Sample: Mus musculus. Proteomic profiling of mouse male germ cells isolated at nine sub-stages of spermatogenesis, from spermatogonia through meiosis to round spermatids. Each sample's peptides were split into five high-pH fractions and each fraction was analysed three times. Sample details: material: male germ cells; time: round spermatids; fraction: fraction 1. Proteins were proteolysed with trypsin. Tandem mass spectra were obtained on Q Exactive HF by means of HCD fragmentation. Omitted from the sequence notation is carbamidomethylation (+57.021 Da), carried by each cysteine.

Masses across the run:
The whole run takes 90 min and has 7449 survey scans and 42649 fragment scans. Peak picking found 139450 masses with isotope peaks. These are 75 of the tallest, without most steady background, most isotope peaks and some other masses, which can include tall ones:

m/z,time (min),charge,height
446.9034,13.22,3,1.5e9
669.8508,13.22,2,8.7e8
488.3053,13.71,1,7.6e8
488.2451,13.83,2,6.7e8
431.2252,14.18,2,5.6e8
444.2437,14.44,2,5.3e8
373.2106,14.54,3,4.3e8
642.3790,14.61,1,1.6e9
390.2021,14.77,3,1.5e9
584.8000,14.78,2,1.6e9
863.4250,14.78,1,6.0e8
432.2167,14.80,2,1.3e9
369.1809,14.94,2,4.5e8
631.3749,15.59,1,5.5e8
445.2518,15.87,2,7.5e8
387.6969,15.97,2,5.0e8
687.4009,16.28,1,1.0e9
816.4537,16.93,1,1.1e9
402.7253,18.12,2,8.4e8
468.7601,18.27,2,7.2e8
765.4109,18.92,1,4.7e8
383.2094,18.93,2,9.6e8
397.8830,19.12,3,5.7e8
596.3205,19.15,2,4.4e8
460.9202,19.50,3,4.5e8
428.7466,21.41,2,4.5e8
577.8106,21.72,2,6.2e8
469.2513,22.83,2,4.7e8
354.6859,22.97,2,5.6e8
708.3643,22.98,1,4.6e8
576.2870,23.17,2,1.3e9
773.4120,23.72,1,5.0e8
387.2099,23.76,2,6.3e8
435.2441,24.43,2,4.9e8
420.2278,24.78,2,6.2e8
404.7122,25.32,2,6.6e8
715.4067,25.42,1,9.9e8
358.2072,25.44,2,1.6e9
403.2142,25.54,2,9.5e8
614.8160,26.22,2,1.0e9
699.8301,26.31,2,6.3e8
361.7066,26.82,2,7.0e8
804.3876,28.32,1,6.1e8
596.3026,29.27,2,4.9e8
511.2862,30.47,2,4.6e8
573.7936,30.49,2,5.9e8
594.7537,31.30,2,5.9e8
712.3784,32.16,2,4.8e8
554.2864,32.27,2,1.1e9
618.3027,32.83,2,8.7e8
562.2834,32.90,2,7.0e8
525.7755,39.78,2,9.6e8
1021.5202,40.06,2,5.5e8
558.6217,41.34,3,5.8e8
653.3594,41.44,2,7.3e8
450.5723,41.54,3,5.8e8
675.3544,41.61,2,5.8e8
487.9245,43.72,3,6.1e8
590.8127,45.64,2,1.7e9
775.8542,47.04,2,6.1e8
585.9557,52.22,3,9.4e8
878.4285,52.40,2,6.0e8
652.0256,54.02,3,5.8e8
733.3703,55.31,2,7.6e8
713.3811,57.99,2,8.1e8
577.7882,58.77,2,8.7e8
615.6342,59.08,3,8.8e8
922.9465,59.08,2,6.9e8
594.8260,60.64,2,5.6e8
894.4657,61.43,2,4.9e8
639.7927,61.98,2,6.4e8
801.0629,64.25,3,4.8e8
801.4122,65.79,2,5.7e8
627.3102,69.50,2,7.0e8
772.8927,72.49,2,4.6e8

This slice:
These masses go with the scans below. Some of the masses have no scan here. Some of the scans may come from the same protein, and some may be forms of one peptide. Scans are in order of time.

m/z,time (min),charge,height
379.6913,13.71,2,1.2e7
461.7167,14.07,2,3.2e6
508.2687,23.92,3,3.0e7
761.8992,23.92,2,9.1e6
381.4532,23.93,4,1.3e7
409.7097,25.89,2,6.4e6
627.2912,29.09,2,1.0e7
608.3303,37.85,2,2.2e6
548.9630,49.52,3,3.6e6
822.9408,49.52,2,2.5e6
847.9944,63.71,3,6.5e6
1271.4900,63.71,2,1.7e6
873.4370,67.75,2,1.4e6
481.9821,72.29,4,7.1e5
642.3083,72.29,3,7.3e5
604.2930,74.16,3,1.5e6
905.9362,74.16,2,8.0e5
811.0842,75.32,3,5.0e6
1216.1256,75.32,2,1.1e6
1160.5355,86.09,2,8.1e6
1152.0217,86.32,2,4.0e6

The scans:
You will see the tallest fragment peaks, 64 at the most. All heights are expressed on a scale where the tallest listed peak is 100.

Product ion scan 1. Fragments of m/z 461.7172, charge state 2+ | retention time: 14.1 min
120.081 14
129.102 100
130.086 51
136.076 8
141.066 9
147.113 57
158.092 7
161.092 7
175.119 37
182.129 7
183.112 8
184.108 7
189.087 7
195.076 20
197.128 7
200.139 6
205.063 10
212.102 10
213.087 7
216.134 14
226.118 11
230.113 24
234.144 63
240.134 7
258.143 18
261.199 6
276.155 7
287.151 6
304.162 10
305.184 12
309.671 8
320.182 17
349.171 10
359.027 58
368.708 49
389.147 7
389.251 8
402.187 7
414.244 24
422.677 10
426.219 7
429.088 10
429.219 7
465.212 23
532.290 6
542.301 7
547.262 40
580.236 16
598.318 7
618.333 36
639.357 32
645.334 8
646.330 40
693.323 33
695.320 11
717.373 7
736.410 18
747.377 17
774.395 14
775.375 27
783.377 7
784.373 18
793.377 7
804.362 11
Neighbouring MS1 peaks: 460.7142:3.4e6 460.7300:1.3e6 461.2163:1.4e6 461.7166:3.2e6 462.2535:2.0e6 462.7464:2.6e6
Plausible peptides:
- TQLDCASK, almost certain, 99%
What each peak is: 147.113 -> y1; 234.144 -> y2; 305.184 -> y3; 465.212 -> y4; 580.236 -> y5; 693.323 -> y6; 230.113 -> b2; 129.102 -> y1-H2O; 130.086 -> y1-NH3; 216.134 -> y2-H2O; 804.362 -> y7-NH3; 402.187 -> y7-H2O 2+; 212.102 -> b2-H2O; 213.087 -> b2-NH3; 389.147 -> internal LDC

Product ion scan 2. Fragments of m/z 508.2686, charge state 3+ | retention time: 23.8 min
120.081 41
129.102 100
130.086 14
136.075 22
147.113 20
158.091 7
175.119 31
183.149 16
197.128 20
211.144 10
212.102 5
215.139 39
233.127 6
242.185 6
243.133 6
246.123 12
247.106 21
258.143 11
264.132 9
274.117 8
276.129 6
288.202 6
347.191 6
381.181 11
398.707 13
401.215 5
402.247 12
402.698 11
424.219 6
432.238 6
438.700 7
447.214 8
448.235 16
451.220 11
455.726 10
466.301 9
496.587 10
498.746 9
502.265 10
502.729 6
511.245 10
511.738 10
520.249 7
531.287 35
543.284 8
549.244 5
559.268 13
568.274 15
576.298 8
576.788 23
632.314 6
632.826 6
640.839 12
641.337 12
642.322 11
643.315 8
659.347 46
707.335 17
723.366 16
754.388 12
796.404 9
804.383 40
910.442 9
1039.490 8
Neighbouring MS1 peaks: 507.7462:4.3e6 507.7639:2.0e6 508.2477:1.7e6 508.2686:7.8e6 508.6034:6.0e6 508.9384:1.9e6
Plausible peptides:
- ELKLENHQENLR, almost certain, 99%
What each peak is: 175.119 -> y1; 288.202 -> y2; 402.247 -> y3; 531.287 -> y4; 659.347 -> y5; 796.404 -> y6; 398.707 -> y6 2+; 910.442 -> y7; 455.726 -> y7 2+; 1039.490 -> y8; 520.249 -> y8 2+; 576.788 -> y9 2+; 640.839 -> y10 2+; 243.133 -> b2; 158.091 -> y1-NH3; 641.337 -> y5-H2O; 642.322 -> y5-NH3; 447.214 -> y7-NH3 2+; 511.245 -> y8-H2O 2+; 511.738 -> y8-NH3 2+; 568.274 -> y9-NH3 2+; 466.301 -> b4-H2O; 424.219 -> b7-NH3 2+; 215.139 -> a2; 502.265 -> parent-H2O 3+
Probably mixed in: QYFQTAEK (2+, m/z 507.75): 147.113 -> y1; 347.191 -> y3; 448.235 -> y4; 576.298 -> y5; 723.366 -> y6

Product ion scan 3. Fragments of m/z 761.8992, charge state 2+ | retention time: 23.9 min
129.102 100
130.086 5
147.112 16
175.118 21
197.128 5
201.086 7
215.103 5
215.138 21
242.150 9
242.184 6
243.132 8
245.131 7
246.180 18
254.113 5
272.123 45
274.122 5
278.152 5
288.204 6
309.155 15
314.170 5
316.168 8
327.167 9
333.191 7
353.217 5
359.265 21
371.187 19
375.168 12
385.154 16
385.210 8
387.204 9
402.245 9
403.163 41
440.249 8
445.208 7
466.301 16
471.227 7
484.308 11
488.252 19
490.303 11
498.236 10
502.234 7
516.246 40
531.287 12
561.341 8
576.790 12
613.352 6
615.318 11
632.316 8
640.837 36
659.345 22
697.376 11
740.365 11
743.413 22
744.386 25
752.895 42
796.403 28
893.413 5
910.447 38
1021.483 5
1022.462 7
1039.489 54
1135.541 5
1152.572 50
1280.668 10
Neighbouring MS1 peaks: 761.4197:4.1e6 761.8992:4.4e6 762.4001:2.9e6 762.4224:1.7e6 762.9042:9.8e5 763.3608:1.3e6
The same neutral mass as scan 2, at another charge and at about the same time. The peaks in common include that scan's y3, y4, y5, y6, y7, y8, y9 2+ and y10 2+.
Plausible peptides:
- ELKLENHQENLR, almost certain, 99%
What each peak is: 175.118 -> y1; 288.204 -> y2; 402.245 -> y3; 531.287 -> y4; 659.345 -> y5; 796.403 -> y6; 910.447 -> y7; 1039.489 -> y8; 1152.572 -> y9; 576.790 -> y9 2+; 1280.668 -> y10; 640.837 -> y10 2+; 697.376 -> y11 2+; 243.132 -> b2; 484.308 -> b4; 613.352 -> b5; 893.413 -> y7-NH3; 1021.483 -> y8-H2O; 1022.462 -> y8-NH3; 1135.541 -> y9-NH3; 353.217 -> b3-H2O; 466.301 -> b4-H2O; 488.252 -> b8-NH3 2+; 215.138 -> a2; 752.895 -> parent-H2O 2+; 242.184 -> internal LK

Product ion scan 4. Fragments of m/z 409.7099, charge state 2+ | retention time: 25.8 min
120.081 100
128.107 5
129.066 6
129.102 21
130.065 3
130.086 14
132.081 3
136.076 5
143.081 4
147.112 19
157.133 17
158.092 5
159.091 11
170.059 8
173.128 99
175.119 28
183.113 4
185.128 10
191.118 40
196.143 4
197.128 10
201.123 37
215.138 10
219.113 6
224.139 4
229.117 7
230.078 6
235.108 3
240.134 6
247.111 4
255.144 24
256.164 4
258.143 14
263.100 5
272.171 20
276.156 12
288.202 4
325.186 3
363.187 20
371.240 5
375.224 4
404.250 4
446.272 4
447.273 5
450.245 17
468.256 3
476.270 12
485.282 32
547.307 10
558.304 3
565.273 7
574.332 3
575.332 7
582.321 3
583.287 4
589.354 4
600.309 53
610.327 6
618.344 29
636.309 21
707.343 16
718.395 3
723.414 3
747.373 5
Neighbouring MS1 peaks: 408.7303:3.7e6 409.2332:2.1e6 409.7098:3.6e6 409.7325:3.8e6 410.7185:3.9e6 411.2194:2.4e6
Plausible peptides:
- AFDNVPR, almost certain, 99%
What each peak is: 175.119 -> y1; 272.171 -> y2; 371.240 -> y3; 485.282 -> y4; 600.309 -> y5; 747.373 -> y6; 219.113 -> b2; 158.092 -> y1-NH3; 255.144 -> y2-NH3; 468.256 -> y4-NH3; 583.287 -> y5-NH3; 191.118 -> a2; 120.081 -> immonium F

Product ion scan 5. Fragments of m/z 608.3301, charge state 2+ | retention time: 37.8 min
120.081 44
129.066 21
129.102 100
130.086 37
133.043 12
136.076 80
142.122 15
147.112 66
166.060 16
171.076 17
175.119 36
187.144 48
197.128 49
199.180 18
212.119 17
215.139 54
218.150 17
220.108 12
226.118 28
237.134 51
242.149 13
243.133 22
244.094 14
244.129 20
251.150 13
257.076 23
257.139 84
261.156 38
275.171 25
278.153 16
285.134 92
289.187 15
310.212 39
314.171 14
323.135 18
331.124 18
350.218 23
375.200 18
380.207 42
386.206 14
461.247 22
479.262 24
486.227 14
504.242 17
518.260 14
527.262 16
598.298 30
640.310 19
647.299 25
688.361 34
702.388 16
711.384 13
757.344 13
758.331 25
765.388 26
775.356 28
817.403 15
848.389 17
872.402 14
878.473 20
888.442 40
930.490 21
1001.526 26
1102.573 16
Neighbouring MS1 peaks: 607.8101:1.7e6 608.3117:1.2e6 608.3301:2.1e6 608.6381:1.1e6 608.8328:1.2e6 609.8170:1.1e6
Plausible peptides:
- ITLLQEDQQK, almost certain, 99%
What each peak is: 147.112 -> y1; 275.171 -> y2; 518.260 -> y4; 647.299 -> y5; 775.356 -> y6; 888.442 -> y7; 1001.526 -> y8; 1102.573 -> y9; 215.139 -> b2; 129.102 -> y1-H2O; 130.086 -> y1-NH3; 386.206 -> y3-NH3; 757.344 -> y6-H2O; 758.331 -> y6-NH3; 197.128 -> b2-H2O; 310.212 -> b3-H2O; 187.144 -> a2

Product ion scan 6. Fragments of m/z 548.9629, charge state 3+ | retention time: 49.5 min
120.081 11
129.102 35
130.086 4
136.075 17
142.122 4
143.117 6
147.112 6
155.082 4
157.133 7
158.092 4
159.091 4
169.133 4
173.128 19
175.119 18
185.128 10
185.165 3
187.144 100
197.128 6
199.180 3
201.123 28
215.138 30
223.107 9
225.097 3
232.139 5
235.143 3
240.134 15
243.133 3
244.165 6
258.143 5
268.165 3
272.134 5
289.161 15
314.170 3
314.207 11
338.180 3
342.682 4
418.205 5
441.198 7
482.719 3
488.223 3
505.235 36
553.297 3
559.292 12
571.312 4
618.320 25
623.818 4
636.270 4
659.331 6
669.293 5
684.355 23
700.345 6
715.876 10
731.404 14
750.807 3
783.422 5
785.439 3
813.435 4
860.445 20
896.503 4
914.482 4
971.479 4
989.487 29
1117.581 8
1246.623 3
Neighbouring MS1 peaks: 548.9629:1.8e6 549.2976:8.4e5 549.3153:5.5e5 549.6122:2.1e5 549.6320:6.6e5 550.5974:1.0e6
Plausible peptides:
- TLLAEKEELLSENR, almost certain, 99%
What each peak is: 175.119 -> y1; 289.161 -> y2; 418.205 -> y3; 505.235 -> y4; 618.320 -> y5; 731.404 -> y6; 860.445 -> y7; 989.487 -> y8; 1117.581 -> y9; 559.292 -> y9 2+; 1246.623 -> y10; 623.818 -> y10 2+; 659.331 -> y11 2+; 715.876 -> y12 2+; 215.138 -> b2; 785.439 -> b7; 914.482 -> b8; 158.092 -> y1-NH3; 272.134 -> y2-NH3; 971.479 -> y8-H2O; 197.128 -> b2-H2O; 187.144 -> a2; 157.133 -> internal LA-CO; 173.128 -> internal LS-CO; 185.128 -> internal LA; 201.123 -> internal LS; 240.134 -> internal EK-H2O; 243.133 -> internal EL; 258.143 -> internal EK; 314.170 -> internal LAE; 314.207 -> internal LLS

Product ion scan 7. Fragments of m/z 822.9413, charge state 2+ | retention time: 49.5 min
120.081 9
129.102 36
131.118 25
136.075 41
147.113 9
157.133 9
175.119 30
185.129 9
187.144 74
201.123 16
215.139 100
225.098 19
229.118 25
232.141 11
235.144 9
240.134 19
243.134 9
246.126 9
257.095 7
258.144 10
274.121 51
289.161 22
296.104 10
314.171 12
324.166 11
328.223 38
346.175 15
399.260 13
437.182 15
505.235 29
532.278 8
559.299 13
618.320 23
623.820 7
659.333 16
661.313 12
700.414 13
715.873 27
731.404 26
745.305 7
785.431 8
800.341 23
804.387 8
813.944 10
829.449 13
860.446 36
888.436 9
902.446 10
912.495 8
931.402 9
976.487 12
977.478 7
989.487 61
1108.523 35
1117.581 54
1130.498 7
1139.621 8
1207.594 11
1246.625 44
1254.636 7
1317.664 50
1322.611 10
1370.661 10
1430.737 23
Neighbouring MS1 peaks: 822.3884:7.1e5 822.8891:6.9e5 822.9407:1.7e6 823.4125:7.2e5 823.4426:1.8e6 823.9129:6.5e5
The same neutral mass as scan 6, at another charge and at about the same time. The peaks in common include scan 6's y7, y8, y9, y9 2+, y10, y10 2+, y11 2+ and y12 2+.
Plausible peptides:
- TLLAEKEELLSENR, almost certain, 99%
What each peak is: 175.119 -> y1; 289.161 -> y2; 505.235 -> y4; 618.320 -> y5; 731.404 -> y6; 860.446 -> y7; 989.487 -> y8; 1117.581 -> y9; 559.299 -> y9 2+; 1246.625 -> y10; 623.820 -> y10 2+; 1317.664 -> y11; 659.333 -> y11 2+; 1430.737 -> y12; 715.873 -> y12 2+; 215.139 -> b2; 328.223 -> b3; 399.260 -> b4; 785.431 -> b7; 187.144 -> a2; 813.944 -> parent-H2O 2+; 157.133 -> internal LA-CO; 185.129 -> internal LA; 201.123 -> internal LS; 240.134 -> internal EK-H2O; 243.134 -> internal EL; 258.144 -> internal EK; 314.171 -> internal LAE
Probably mixed in: LCYVGYNIEQEQK (2+, m/z 822.38): 147.113 -> y1; 274.121 -> b2; 437.182 -> b3; 661.313 -> y5; 888.436 -> y7; 1108.523 -> y9; 1207.594 -> y10; 1370.661 -> y11

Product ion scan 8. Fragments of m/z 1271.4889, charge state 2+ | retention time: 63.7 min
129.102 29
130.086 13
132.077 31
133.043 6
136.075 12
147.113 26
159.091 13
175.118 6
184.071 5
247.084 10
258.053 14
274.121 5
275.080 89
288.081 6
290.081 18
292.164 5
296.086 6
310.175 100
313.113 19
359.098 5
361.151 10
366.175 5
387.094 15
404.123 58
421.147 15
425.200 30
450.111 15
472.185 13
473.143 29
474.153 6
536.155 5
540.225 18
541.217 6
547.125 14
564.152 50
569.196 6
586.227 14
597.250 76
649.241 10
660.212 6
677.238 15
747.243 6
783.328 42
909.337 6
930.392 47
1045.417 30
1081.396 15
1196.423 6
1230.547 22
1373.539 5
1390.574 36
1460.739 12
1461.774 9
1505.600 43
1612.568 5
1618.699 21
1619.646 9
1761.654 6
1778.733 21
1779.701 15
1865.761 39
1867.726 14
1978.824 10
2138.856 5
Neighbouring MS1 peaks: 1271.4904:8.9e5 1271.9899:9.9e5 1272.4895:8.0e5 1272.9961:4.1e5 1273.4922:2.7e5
Plausible peptides:
- NCECLSCIDCGKDFWGDDYK, almost certain, 99%
What each peak is: 147.113 -> y1; 310.175 -> y2; 425.200 -> y3; 540.225 -> y4; 597.250 -> y5; 783.328 -> y6; 930.392 -> y7; 1045.417 -> y8; 1230.547 -> y10; 1390.574 -> y11; 1505.600 -> y12; 1618.699 -> y13; 1778.733 -> y14; 1865.761 -> y15; 1978.824 -> y16; 2138.856 -> y17; 275.080 -> b2; 404.123 -> b3; 564.152 -> b4; 677.238 -> b5; 1612.568 -> b13; 129.102 -> y1-H2O; 130.086 -> y1-NH3; 292.164 -> y2-H2O; 1373.539 -> y11-NH3; 258.053 -> b2-NH3; 387.094 -> b3-NH3; 547.125 -> b4-NH3; 660.212 -> b5-NH3; 747.243 -> b6-NH3; 247.084 -> a2; 536.155 -> a4; 649.241 -> a5; 274.121 -> internal CL; 288.081 -> internal GDD; 290.081 -> internal CE; 361.151 -> internal CLS; 450.111 -> internal CEC; 133.043 -> immonium C(cam); 136.075 -> immonium Y; 159.091 -> immonium W

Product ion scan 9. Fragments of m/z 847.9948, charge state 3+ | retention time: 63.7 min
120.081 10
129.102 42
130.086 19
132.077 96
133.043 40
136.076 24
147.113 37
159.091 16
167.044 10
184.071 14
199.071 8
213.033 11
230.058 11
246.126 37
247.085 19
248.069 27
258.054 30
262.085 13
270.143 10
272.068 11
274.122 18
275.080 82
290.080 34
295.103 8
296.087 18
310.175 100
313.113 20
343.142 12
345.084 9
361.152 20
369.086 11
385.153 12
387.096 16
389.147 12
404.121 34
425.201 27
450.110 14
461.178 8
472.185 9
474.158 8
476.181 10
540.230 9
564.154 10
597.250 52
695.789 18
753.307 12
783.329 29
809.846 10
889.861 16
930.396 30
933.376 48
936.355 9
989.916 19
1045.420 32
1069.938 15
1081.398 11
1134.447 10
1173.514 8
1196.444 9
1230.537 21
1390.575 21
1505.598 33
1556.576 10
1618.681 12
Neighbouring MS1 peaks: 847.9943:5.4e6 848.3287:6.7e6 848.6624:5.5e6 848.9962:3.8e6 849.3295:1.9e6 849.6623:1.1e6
Same neutral mass as scan 8, at another charge and at about the same time. Shared peaks include that scan's y5, y6, y7, y8, y10, y11, y12 and y13.
Plausible peptides:
- NCECLSCIDCGKDFWGDDYK, almost certain, 99%
What each peak is: 147.113 -> y1; 310.175 -> y2; 425.201 -> y3; 540.230 -> y4; 597.250 -> y5; 783.329 -> y6; 930.396 -> y7; 1045.420 -> y8; 1173.514 -> y9; 1230.537 -> y10; 1390.575 -> y11; 695.789 -> y11 2+; 1505.598 -> y12; 753.307 -> y12 2+; 1618.681 -> y13; 809.846 -> y13 2+; 889.861 -> y14 2+; 933.376 -> y15 2+; 989.916 -> y16 2+; 1069.938 -> y17 2+; 1134.447 -> y18 2+; 275.080 -> b2; 404.121 -> b3; 564.154 -> b4; 129.102 -> y1-H2O; 130.086 -> y1-NH3; 258.054 -> b2-NH3; 387.096 -> b3-NH3; 247.085 -> a2; 230.058 -> internal SC-H2O; 246.126 -> internal CL-CO; 248.069 -> internal SC; 262.085 -> internal CE-CO; 272.068 -> internal CE-H2O; 274.122 -> internal CL; 290.080 -> internal CE; 343.142 -> internal CLS-H2O; 361.152 -> internal CLS; 389.147 -> internal CID; 450.110 -> internal CEC; 461.178 -> internal DCGK; 474.158 -> internal WGDD; 476.181 -> internal SCID; 120.081 -> immonium F; 133.043 -> immonium C(cam); 136.076 -> immonium Y; 159.091 -> immonium W

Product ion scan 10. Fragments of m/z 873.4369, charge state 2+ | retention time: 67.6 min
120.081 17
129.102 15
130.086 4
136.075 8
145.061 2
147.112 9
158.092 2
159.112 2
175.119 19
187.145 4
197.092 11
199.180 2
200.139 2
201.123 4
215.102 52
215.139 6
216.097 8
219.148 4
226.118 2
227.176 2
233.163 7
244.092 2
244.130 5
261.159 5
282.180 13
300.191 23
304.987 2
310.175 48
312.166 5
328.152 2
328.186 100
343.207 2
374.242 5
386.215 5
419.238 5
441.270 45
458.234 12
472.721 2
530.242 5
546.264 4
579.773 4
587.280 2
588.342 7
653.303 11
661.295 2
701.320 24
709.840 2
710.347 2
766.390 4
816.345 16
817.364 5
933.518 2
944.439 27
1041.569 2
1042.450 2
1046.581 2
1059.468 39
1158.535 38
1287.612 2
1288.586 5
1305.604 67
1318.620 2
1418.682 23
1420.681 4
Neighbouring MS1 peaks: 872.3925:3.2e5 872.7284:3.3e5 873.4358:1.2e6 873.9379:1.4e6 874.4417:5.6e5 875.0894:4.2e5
Plausible peptides:
- (ac)-ATLIFVDKDNEEPGR, almost certain, 99%
What each peak is: 175.119 -> y1; 458.234 -> y4; 587.280 -> y5; 701.320 -> y6; 816.345 -> y7; 944.439 -> y8; 472.721 -> y8 2+; 1059.468 -> y9; 530.242 -> y9 2+; 1158.535 -> y10; 579.773 -> y10 2+; 1305.604 -> y11; 653.303 -> y11 2+; 1418.682 -> y12; 709.840 -> y12 2+; 766.390 -> y13 2+; 215.102 -> b2; 328.186 -> b3; 441.270 -> b4; 588.342 -> b5; 158.092 -> y1-NH3; 312.166 -> y3-NH3; 1042.450 -> y9-NH3; 1288.586 -> y11-NH3; 197.092 -> b2-H2O; 310.175 -> b3-H2O; 300.191 -> a3; 187.145 -> internal TL-CO; 199.180 -> internal LI-CO; 215.139 -> internal TL; 216.097 -> internal NE-CO; 227.176 -> internal LI; 233.163 -> internal IF-CO; 244.092 -> internal NE; 244.130 -> internal DK; 261.159 -> internal IF; 374.242 -> internal LIF; 120.081 -> immonium F; 710.347 -> y12 2+ isotope

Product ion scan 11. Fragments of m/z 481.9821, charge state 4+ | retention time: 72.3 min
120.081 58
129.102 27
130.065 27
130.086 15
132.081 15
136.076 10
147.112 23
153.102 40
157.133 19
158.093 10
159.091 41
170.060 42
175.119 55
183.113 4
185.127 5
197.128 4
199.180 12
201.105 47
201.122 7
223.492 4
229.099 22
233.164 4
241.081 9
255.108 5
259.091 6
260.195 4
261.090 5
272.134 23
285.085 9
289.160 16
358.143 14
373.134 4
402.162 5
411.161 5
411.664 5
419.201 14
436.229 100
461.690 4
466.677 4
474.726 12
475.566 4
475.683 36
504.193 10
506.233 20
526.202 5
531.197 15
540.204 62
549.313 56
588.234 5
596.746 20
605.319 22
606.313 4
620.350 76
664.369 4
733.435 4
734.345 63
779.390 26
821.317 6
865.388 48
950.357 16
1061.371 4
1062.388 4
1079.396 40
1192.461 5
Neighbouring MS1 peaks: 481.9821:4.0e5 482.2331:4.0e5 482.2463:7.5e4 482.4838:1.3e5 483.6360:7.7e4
Plausible peptides:
- NDHHTSEEELLAIFNR, almost certain, 99%
What each peak is: 175.119 -> y1; 289.160 -> y2; 436.229 -> y3; 549.313 -> y4; 620.350 -> y5; 733.435 -> y6; 504.193 -> b4; 821.317 -> b7; 411.161 -> b7 2+; 950.357 -> b8; 475.683 -> b8 2+; 1079.396 -> b9; 540.204 -> b9 2+; 596.746 -> b10 2+; 158.093 -> y1-NH3; 272.134 -> y2-NH3; 419.201 -> y3-NH3; 466.677 -> b8-H2O 2+; 531.197 -> b9-H2O 2+; 588.234 -> b10-NH3 2+; 157.133 -> internal LA-CO; 185.127 -> internal LA; 241.081 -> internal EE-H2O; 259.091 -> internal EE; 120.081 -> immonium F; 411.664 -> b7 2+ isotope

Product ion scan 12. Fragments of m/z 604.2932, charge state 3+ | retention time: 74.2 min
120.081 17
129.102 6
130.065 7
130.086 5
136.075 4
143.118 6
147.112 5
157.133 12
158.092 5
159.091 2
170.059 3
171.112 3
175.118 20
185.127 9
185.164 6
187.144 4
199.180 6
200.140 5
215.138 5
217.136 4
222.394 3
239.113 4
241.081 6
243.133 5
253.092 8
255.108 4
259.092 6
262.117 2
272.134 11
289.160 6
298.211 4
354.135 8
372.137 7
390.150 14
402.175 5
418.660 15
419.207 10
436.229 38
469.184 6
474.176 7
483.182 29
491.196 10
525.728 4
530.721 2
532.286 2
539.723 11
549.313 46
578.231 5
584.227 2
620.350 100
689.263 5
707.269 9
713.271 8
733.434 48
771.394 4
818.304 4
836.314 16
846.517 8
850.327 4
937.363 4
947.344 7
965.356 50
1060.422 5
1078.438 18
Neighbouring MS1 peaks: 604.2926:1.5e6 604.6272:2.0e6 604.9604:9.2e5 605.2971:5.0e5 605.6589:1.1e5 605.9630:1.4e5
Compared with scan 11, this peptide measures about 114.04 Da lighter. Recurring here: that scan's y1, y2, y3, y4, y5 and y6. Moved by the same mass, divided by the ion's charge: that scan's b4 to 390.150 (b3 here), b7 to 707.269 (b6 here), b7 2+ to 354.135 (b6 2+ here), b8 to 836.314 (b7 here), b8 2+ to 418.660 (b7 2+ here).
Plausible peptides:
- DHHTSEEELLAIFNR, almost certain, 99%
What each peak is: 175.118 -> y1; 289.160 -> y2; 436.229 -> y3; 549.313 -> y4; 620.350 -> y5; 733.434 -> y6; 846.517 -> y7; 253.092 -> b2; 390.150 -> b3; 491.196 -> b4; 578.231 -> b5; 707.269 -> b6; 354.135 -> b6 2+; 836.314 -> b7; 418.660 -> b7 2+; 965.356 -> b8; 483.182 -> b8 2+; 1078.438 -> b9; 539.723 -> b9 2+; 158.092 -> y1-NH3; 272.134 -> y2-NH3; 532.286 -> y4-NH3; 372.137 -> b3-H2O; 689.263 -> b6-H2O; 818.304 -> b7-H2O; 947.344 -> b8-H2O; 474.176 -> b8-H2O 2+; 1060.422 -> b9-H2O; 530.721 -> b9-H2O 2+; 937.363 -> a8; 157.133 -> internal LA-CO; 185.127 -> internal LA; 215.138 -> internal EL-CO; 239.113 -> internal HT; 241.081 -> internal EE-H2O; 243.133 -> internal EL; 259.092 -> internal EE; 262.117 -> internal FN; 298.211 -> internal LLA; 120.081 -> immonium F

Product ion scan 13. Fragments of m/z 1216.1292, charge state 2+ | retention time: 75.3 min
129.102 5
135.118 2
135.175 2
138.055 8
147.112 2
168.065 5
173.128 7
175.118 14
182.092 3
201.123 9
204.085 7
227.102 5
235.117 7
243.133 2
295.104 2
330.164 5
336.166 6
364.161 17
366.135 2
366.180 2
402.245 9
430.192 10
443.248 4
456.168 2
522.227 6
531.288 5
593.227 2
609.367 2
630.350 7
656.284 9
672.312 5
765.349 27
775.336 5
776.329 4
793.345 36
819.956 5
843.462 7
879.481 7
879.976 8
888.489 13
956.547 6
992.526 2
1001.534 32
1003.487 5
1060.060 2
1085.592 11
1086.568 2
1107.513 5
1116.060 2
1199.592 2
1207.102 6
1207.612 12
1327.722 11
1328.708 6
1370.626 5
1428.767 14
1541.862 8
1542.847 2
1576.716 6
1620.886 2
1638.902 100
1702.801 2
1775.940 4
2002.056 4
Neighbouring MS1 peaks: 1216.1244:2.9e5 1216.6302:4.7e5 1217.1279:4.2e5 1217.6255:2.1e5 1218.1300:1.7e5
Plausible peptides:
- SINDPEHPLTLEELNVVEQVR, highly likely, 90%
What each peak is: 175.118 -> y1; 402.245 -> y3; 531.288 -> y4; 630.350 -> y5; 843.462 -> y7; 956.547 -> y8; 1085.592 -> y9; 1327.722 -> y11; 1428.767 -> y12; 1541.862 -> y13; 1638.902 -> y14; 819.956 -> y14 2+; 1775.940 -> y15; 888.489 -> y15 2+; 2002.056 -> y17; 1001.534 -> y17 2+; 1116.060 -> y19 2+; 201.123 -> b2; 430.192 -> b4; 656.284 -> b6; 793.345 -> b7; 1003.487 -> b9; 1702.801 -> b15; 1620.886 -> y14-H2O; 879.481 -> y15-H2O 2+; 879.976 -> y15-NH3 2+; 992.526 -> y17-H2O 2+; 775.336 -> b7-H2O; 776.329 -> b7-NH3; 1199.592 -> b11-H2O; 173.128 -> a2; 765.349 -> a7; 1207.102 -> parent-H2O 2+; 1207.612 -> parent-NH3 2+; 227.102 -> internal PE; 235.117 -> internal HP; 243.133 -> internal LE; 364.161 -> internal PEH; 456.168 -> internal NDPE

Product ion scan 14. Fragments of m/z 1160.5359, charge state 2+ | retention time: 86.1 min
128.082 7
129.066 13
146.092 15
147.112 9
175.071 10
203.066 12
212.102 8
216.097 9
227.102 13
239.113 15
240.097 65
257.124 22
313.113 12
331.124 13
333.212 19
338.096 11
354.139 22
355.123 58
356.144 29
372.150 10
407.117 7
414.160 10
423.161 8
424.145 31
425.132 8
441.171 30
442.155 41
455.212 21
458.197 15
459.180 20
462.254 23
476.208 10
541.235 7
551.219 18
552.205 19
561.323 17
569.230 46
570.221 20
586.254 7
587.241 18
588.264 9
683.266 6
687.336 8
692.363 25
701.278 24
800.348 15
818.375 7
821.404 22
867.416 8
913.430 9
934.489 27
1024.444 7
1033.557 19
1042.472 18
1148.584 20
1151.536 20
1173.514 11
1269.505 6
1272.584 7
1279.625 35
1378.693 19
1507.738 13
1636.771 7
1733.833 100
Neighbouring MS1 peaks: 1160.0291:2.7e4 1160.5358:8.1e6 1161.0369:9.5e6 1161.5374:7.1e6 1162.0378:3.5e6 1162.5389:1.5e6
Plausible peptides:
- QQDSQPEEVMDVLEMVESVK, almost certain, 99%
What each peak is: 147.112 -> y1; 333.212 -> y3; 462.254 -> y4; 561.323 -> y5; 692.363 -> y6; 821.404 -> y7; 934.489 -> y8; 1033.557 -> y9; 1148.584 -> y10; 1279.625 -> y11; 1378.693 -> y12; 1507.738 -> y13; 1636.771 -> y14; 1733.833 -> y15; 867.416 -> y15 2+; 257.124 -> b2; 372.150 -> b3; 459.180 -> b4; 587.241 -> b5; 239.113 -> b2-H2O; 240.097 -> b2-NH3; 354.139 -> b3-H2O; 355.123 -> b3-NH3; 441.171 -> b4-H2O; 442.155 -> b4-NH3; 569.230 -> b5-H2O; 1269.505 -> b11-H2O; 1151.536 -> parent-H2O 2+; 175.071 -> internal DS-CO; 203.066 -> internal DS; 216.097 -> internal SQ; 227.102 -> internal PE; 313.113 -> internal QDS-H2O; 331.124 -> internal QDS; 356.144 -> internal PEE; 455.212 -> internal PEEV; 586.254 -> internal PEEVM; 701.278 -> internal PEEVMD

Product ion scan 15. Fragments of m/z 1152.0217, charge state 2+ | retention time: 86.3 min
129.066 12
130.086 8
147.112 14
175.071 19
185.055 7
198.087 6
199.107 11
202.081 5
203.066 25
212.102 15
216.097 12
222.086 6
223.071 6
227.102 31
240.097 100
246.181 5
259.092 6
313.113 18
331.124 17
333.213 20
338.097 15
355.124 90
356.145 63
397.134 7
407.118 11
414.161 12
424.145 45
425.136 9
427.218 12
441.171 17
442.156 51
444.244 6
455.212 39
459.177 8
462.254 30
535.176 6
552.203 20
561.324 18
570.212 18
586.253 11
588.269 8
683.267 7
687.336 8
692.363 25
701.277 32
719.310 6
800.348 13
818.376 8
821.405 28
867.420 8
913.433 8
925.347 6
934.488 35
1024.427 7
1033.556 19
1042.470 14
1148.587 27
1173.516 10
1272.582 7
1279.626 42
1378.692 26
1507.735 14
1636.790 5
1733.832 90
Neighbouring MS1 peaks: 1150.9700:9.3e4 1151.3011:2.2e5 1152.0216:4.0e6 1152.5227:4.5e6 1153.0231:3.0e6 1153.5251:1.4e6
Against scan 14, this peptide measures about 17.03 Da lighter. Shared peaks include scan 14's y9, y10, y11, y12, y13, y14, y15 and y15 2+. Moved by the same mass: that scan's b2 to 240.097, b3 to 355.124, b4 to 442.156, b5 to 570.212.
Plausible peptides:
- (pyro)-QQDSQPEEVMDVLEMVESVK, almost certain, 99%
What each peak is: 147.112 -> y1; 246.181 -> y2; 333.213 -> y3; 462.254 -> y4; 561.324 -> y5; 692.363 -> y6; 821.405 -> y7; 934.488 -> y8; 1033.556 -> y9; 1148.587 -> y10; 1279.626 -> y11; 1378.692 -> y12; 1507.735 -> y13; 1636.790 -> y14; 1733.832 -> y15; 867.420 -> y15 2+; 240.097 -> b2; 355.124 -> b3; 442.156 -> b4; 570.212 -> b5; 925.347 -> b8; 1024.427 -> b9; 130.086 -> y1-NH3; 444.244 -> y4-H2O; 222.086 -> b2-H2O; 223.071 -> b2-NH3; 338.097 -> b3-NH3; 424.145 -> b4-H2O; 552.203 -> b5-H2O; 212.102 -> a2; 414.161 -> a4; 175.071 -> internal DS-CO; 185.055 -> internal DS-H2O; 198.087 -> internal SQ-H2O; 199.107 -> internal PE-CO; 203.066 -> internal DS; 216.097 -> internal SQ; 227.102 -> internal PE; 259.092 -> internal EE; 313.113 -> internal QDS-H2O; 331.124 -> internal QDS; 356.145 -> internal PEE; 455.212 -> internal PEEV; 586.253 -> internal PEEVM; 701.277 -> internal PEEVMD

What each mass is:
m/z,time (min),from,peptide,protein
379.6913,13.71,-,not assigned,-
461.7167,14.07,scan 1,TQLDCASK,Clip1
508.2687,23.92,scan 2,ELKLENHQENLR,Lyar
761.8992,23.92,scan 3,ELKLENHQENLR,Lyar
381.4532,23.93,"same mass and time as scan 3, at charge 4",ELKLENHQENLR,Lyar
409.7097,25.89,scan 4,AFDNVPR,Lyar
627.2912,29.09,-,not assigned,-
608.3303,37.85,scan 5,ITLLQEDQQK,Clip1
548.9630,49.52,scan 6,TLLAEKEELLSENR,Clip1
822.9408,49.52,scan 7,TLLAEKEELLSENR,Clip1
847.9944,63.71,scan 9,NCECLSCIDCGKDFWGDDYK,Lyar
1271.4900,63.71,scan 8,NCECLSCIDCGKDFWGDDYK,Lyar
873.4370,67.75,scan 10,(ac)-ATLIFVDKDNEEPGR,Pttg1
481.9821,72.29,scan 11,NDHHTSEEELLAIFNR,Lyar
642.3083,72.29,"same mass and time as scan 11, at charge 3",NDHHTSEEELLAIFNR,Lyar
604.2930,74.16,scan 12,DHHTSEEELLAIFNR,Lyar
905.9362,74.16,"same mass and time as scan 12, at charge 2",DHHTSEEELLAIFNR,Lyar
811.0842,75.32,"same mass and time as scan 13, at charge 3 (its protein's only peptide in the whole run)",SINDPEHPLTLEELNVVEQVR,Ciao2b (rests on one peptide)
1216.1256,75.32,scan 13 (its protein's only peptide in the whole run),SINDPEHPLTLEELNVVEQVR,Ciao2b (rests on one peptide)
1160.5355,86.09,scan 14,QQDSQPEEVMDVLEMVESVK,Pnn
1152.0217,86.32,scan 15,(pyro)-QQDSQPEEVMDVLEMVESVK,Pnn

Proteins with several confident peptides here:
- Scans 1, 5, 6 and 7: 3 peptides of CAP-GLY domain containing linker protein 1 (Clip1, F7CB97). These scans cover residues 183-192, 409-416 and 469-482 of its 1182 residues.
- Scans 2, 3, 4, 8, 9, 11 and 12: 5 peptides of Cell growth-regulating nucleolar protein (Lyar, Q08288). These scans cover residues 27-46, 103-109, 202-213 and 354-369 of its 388 residues.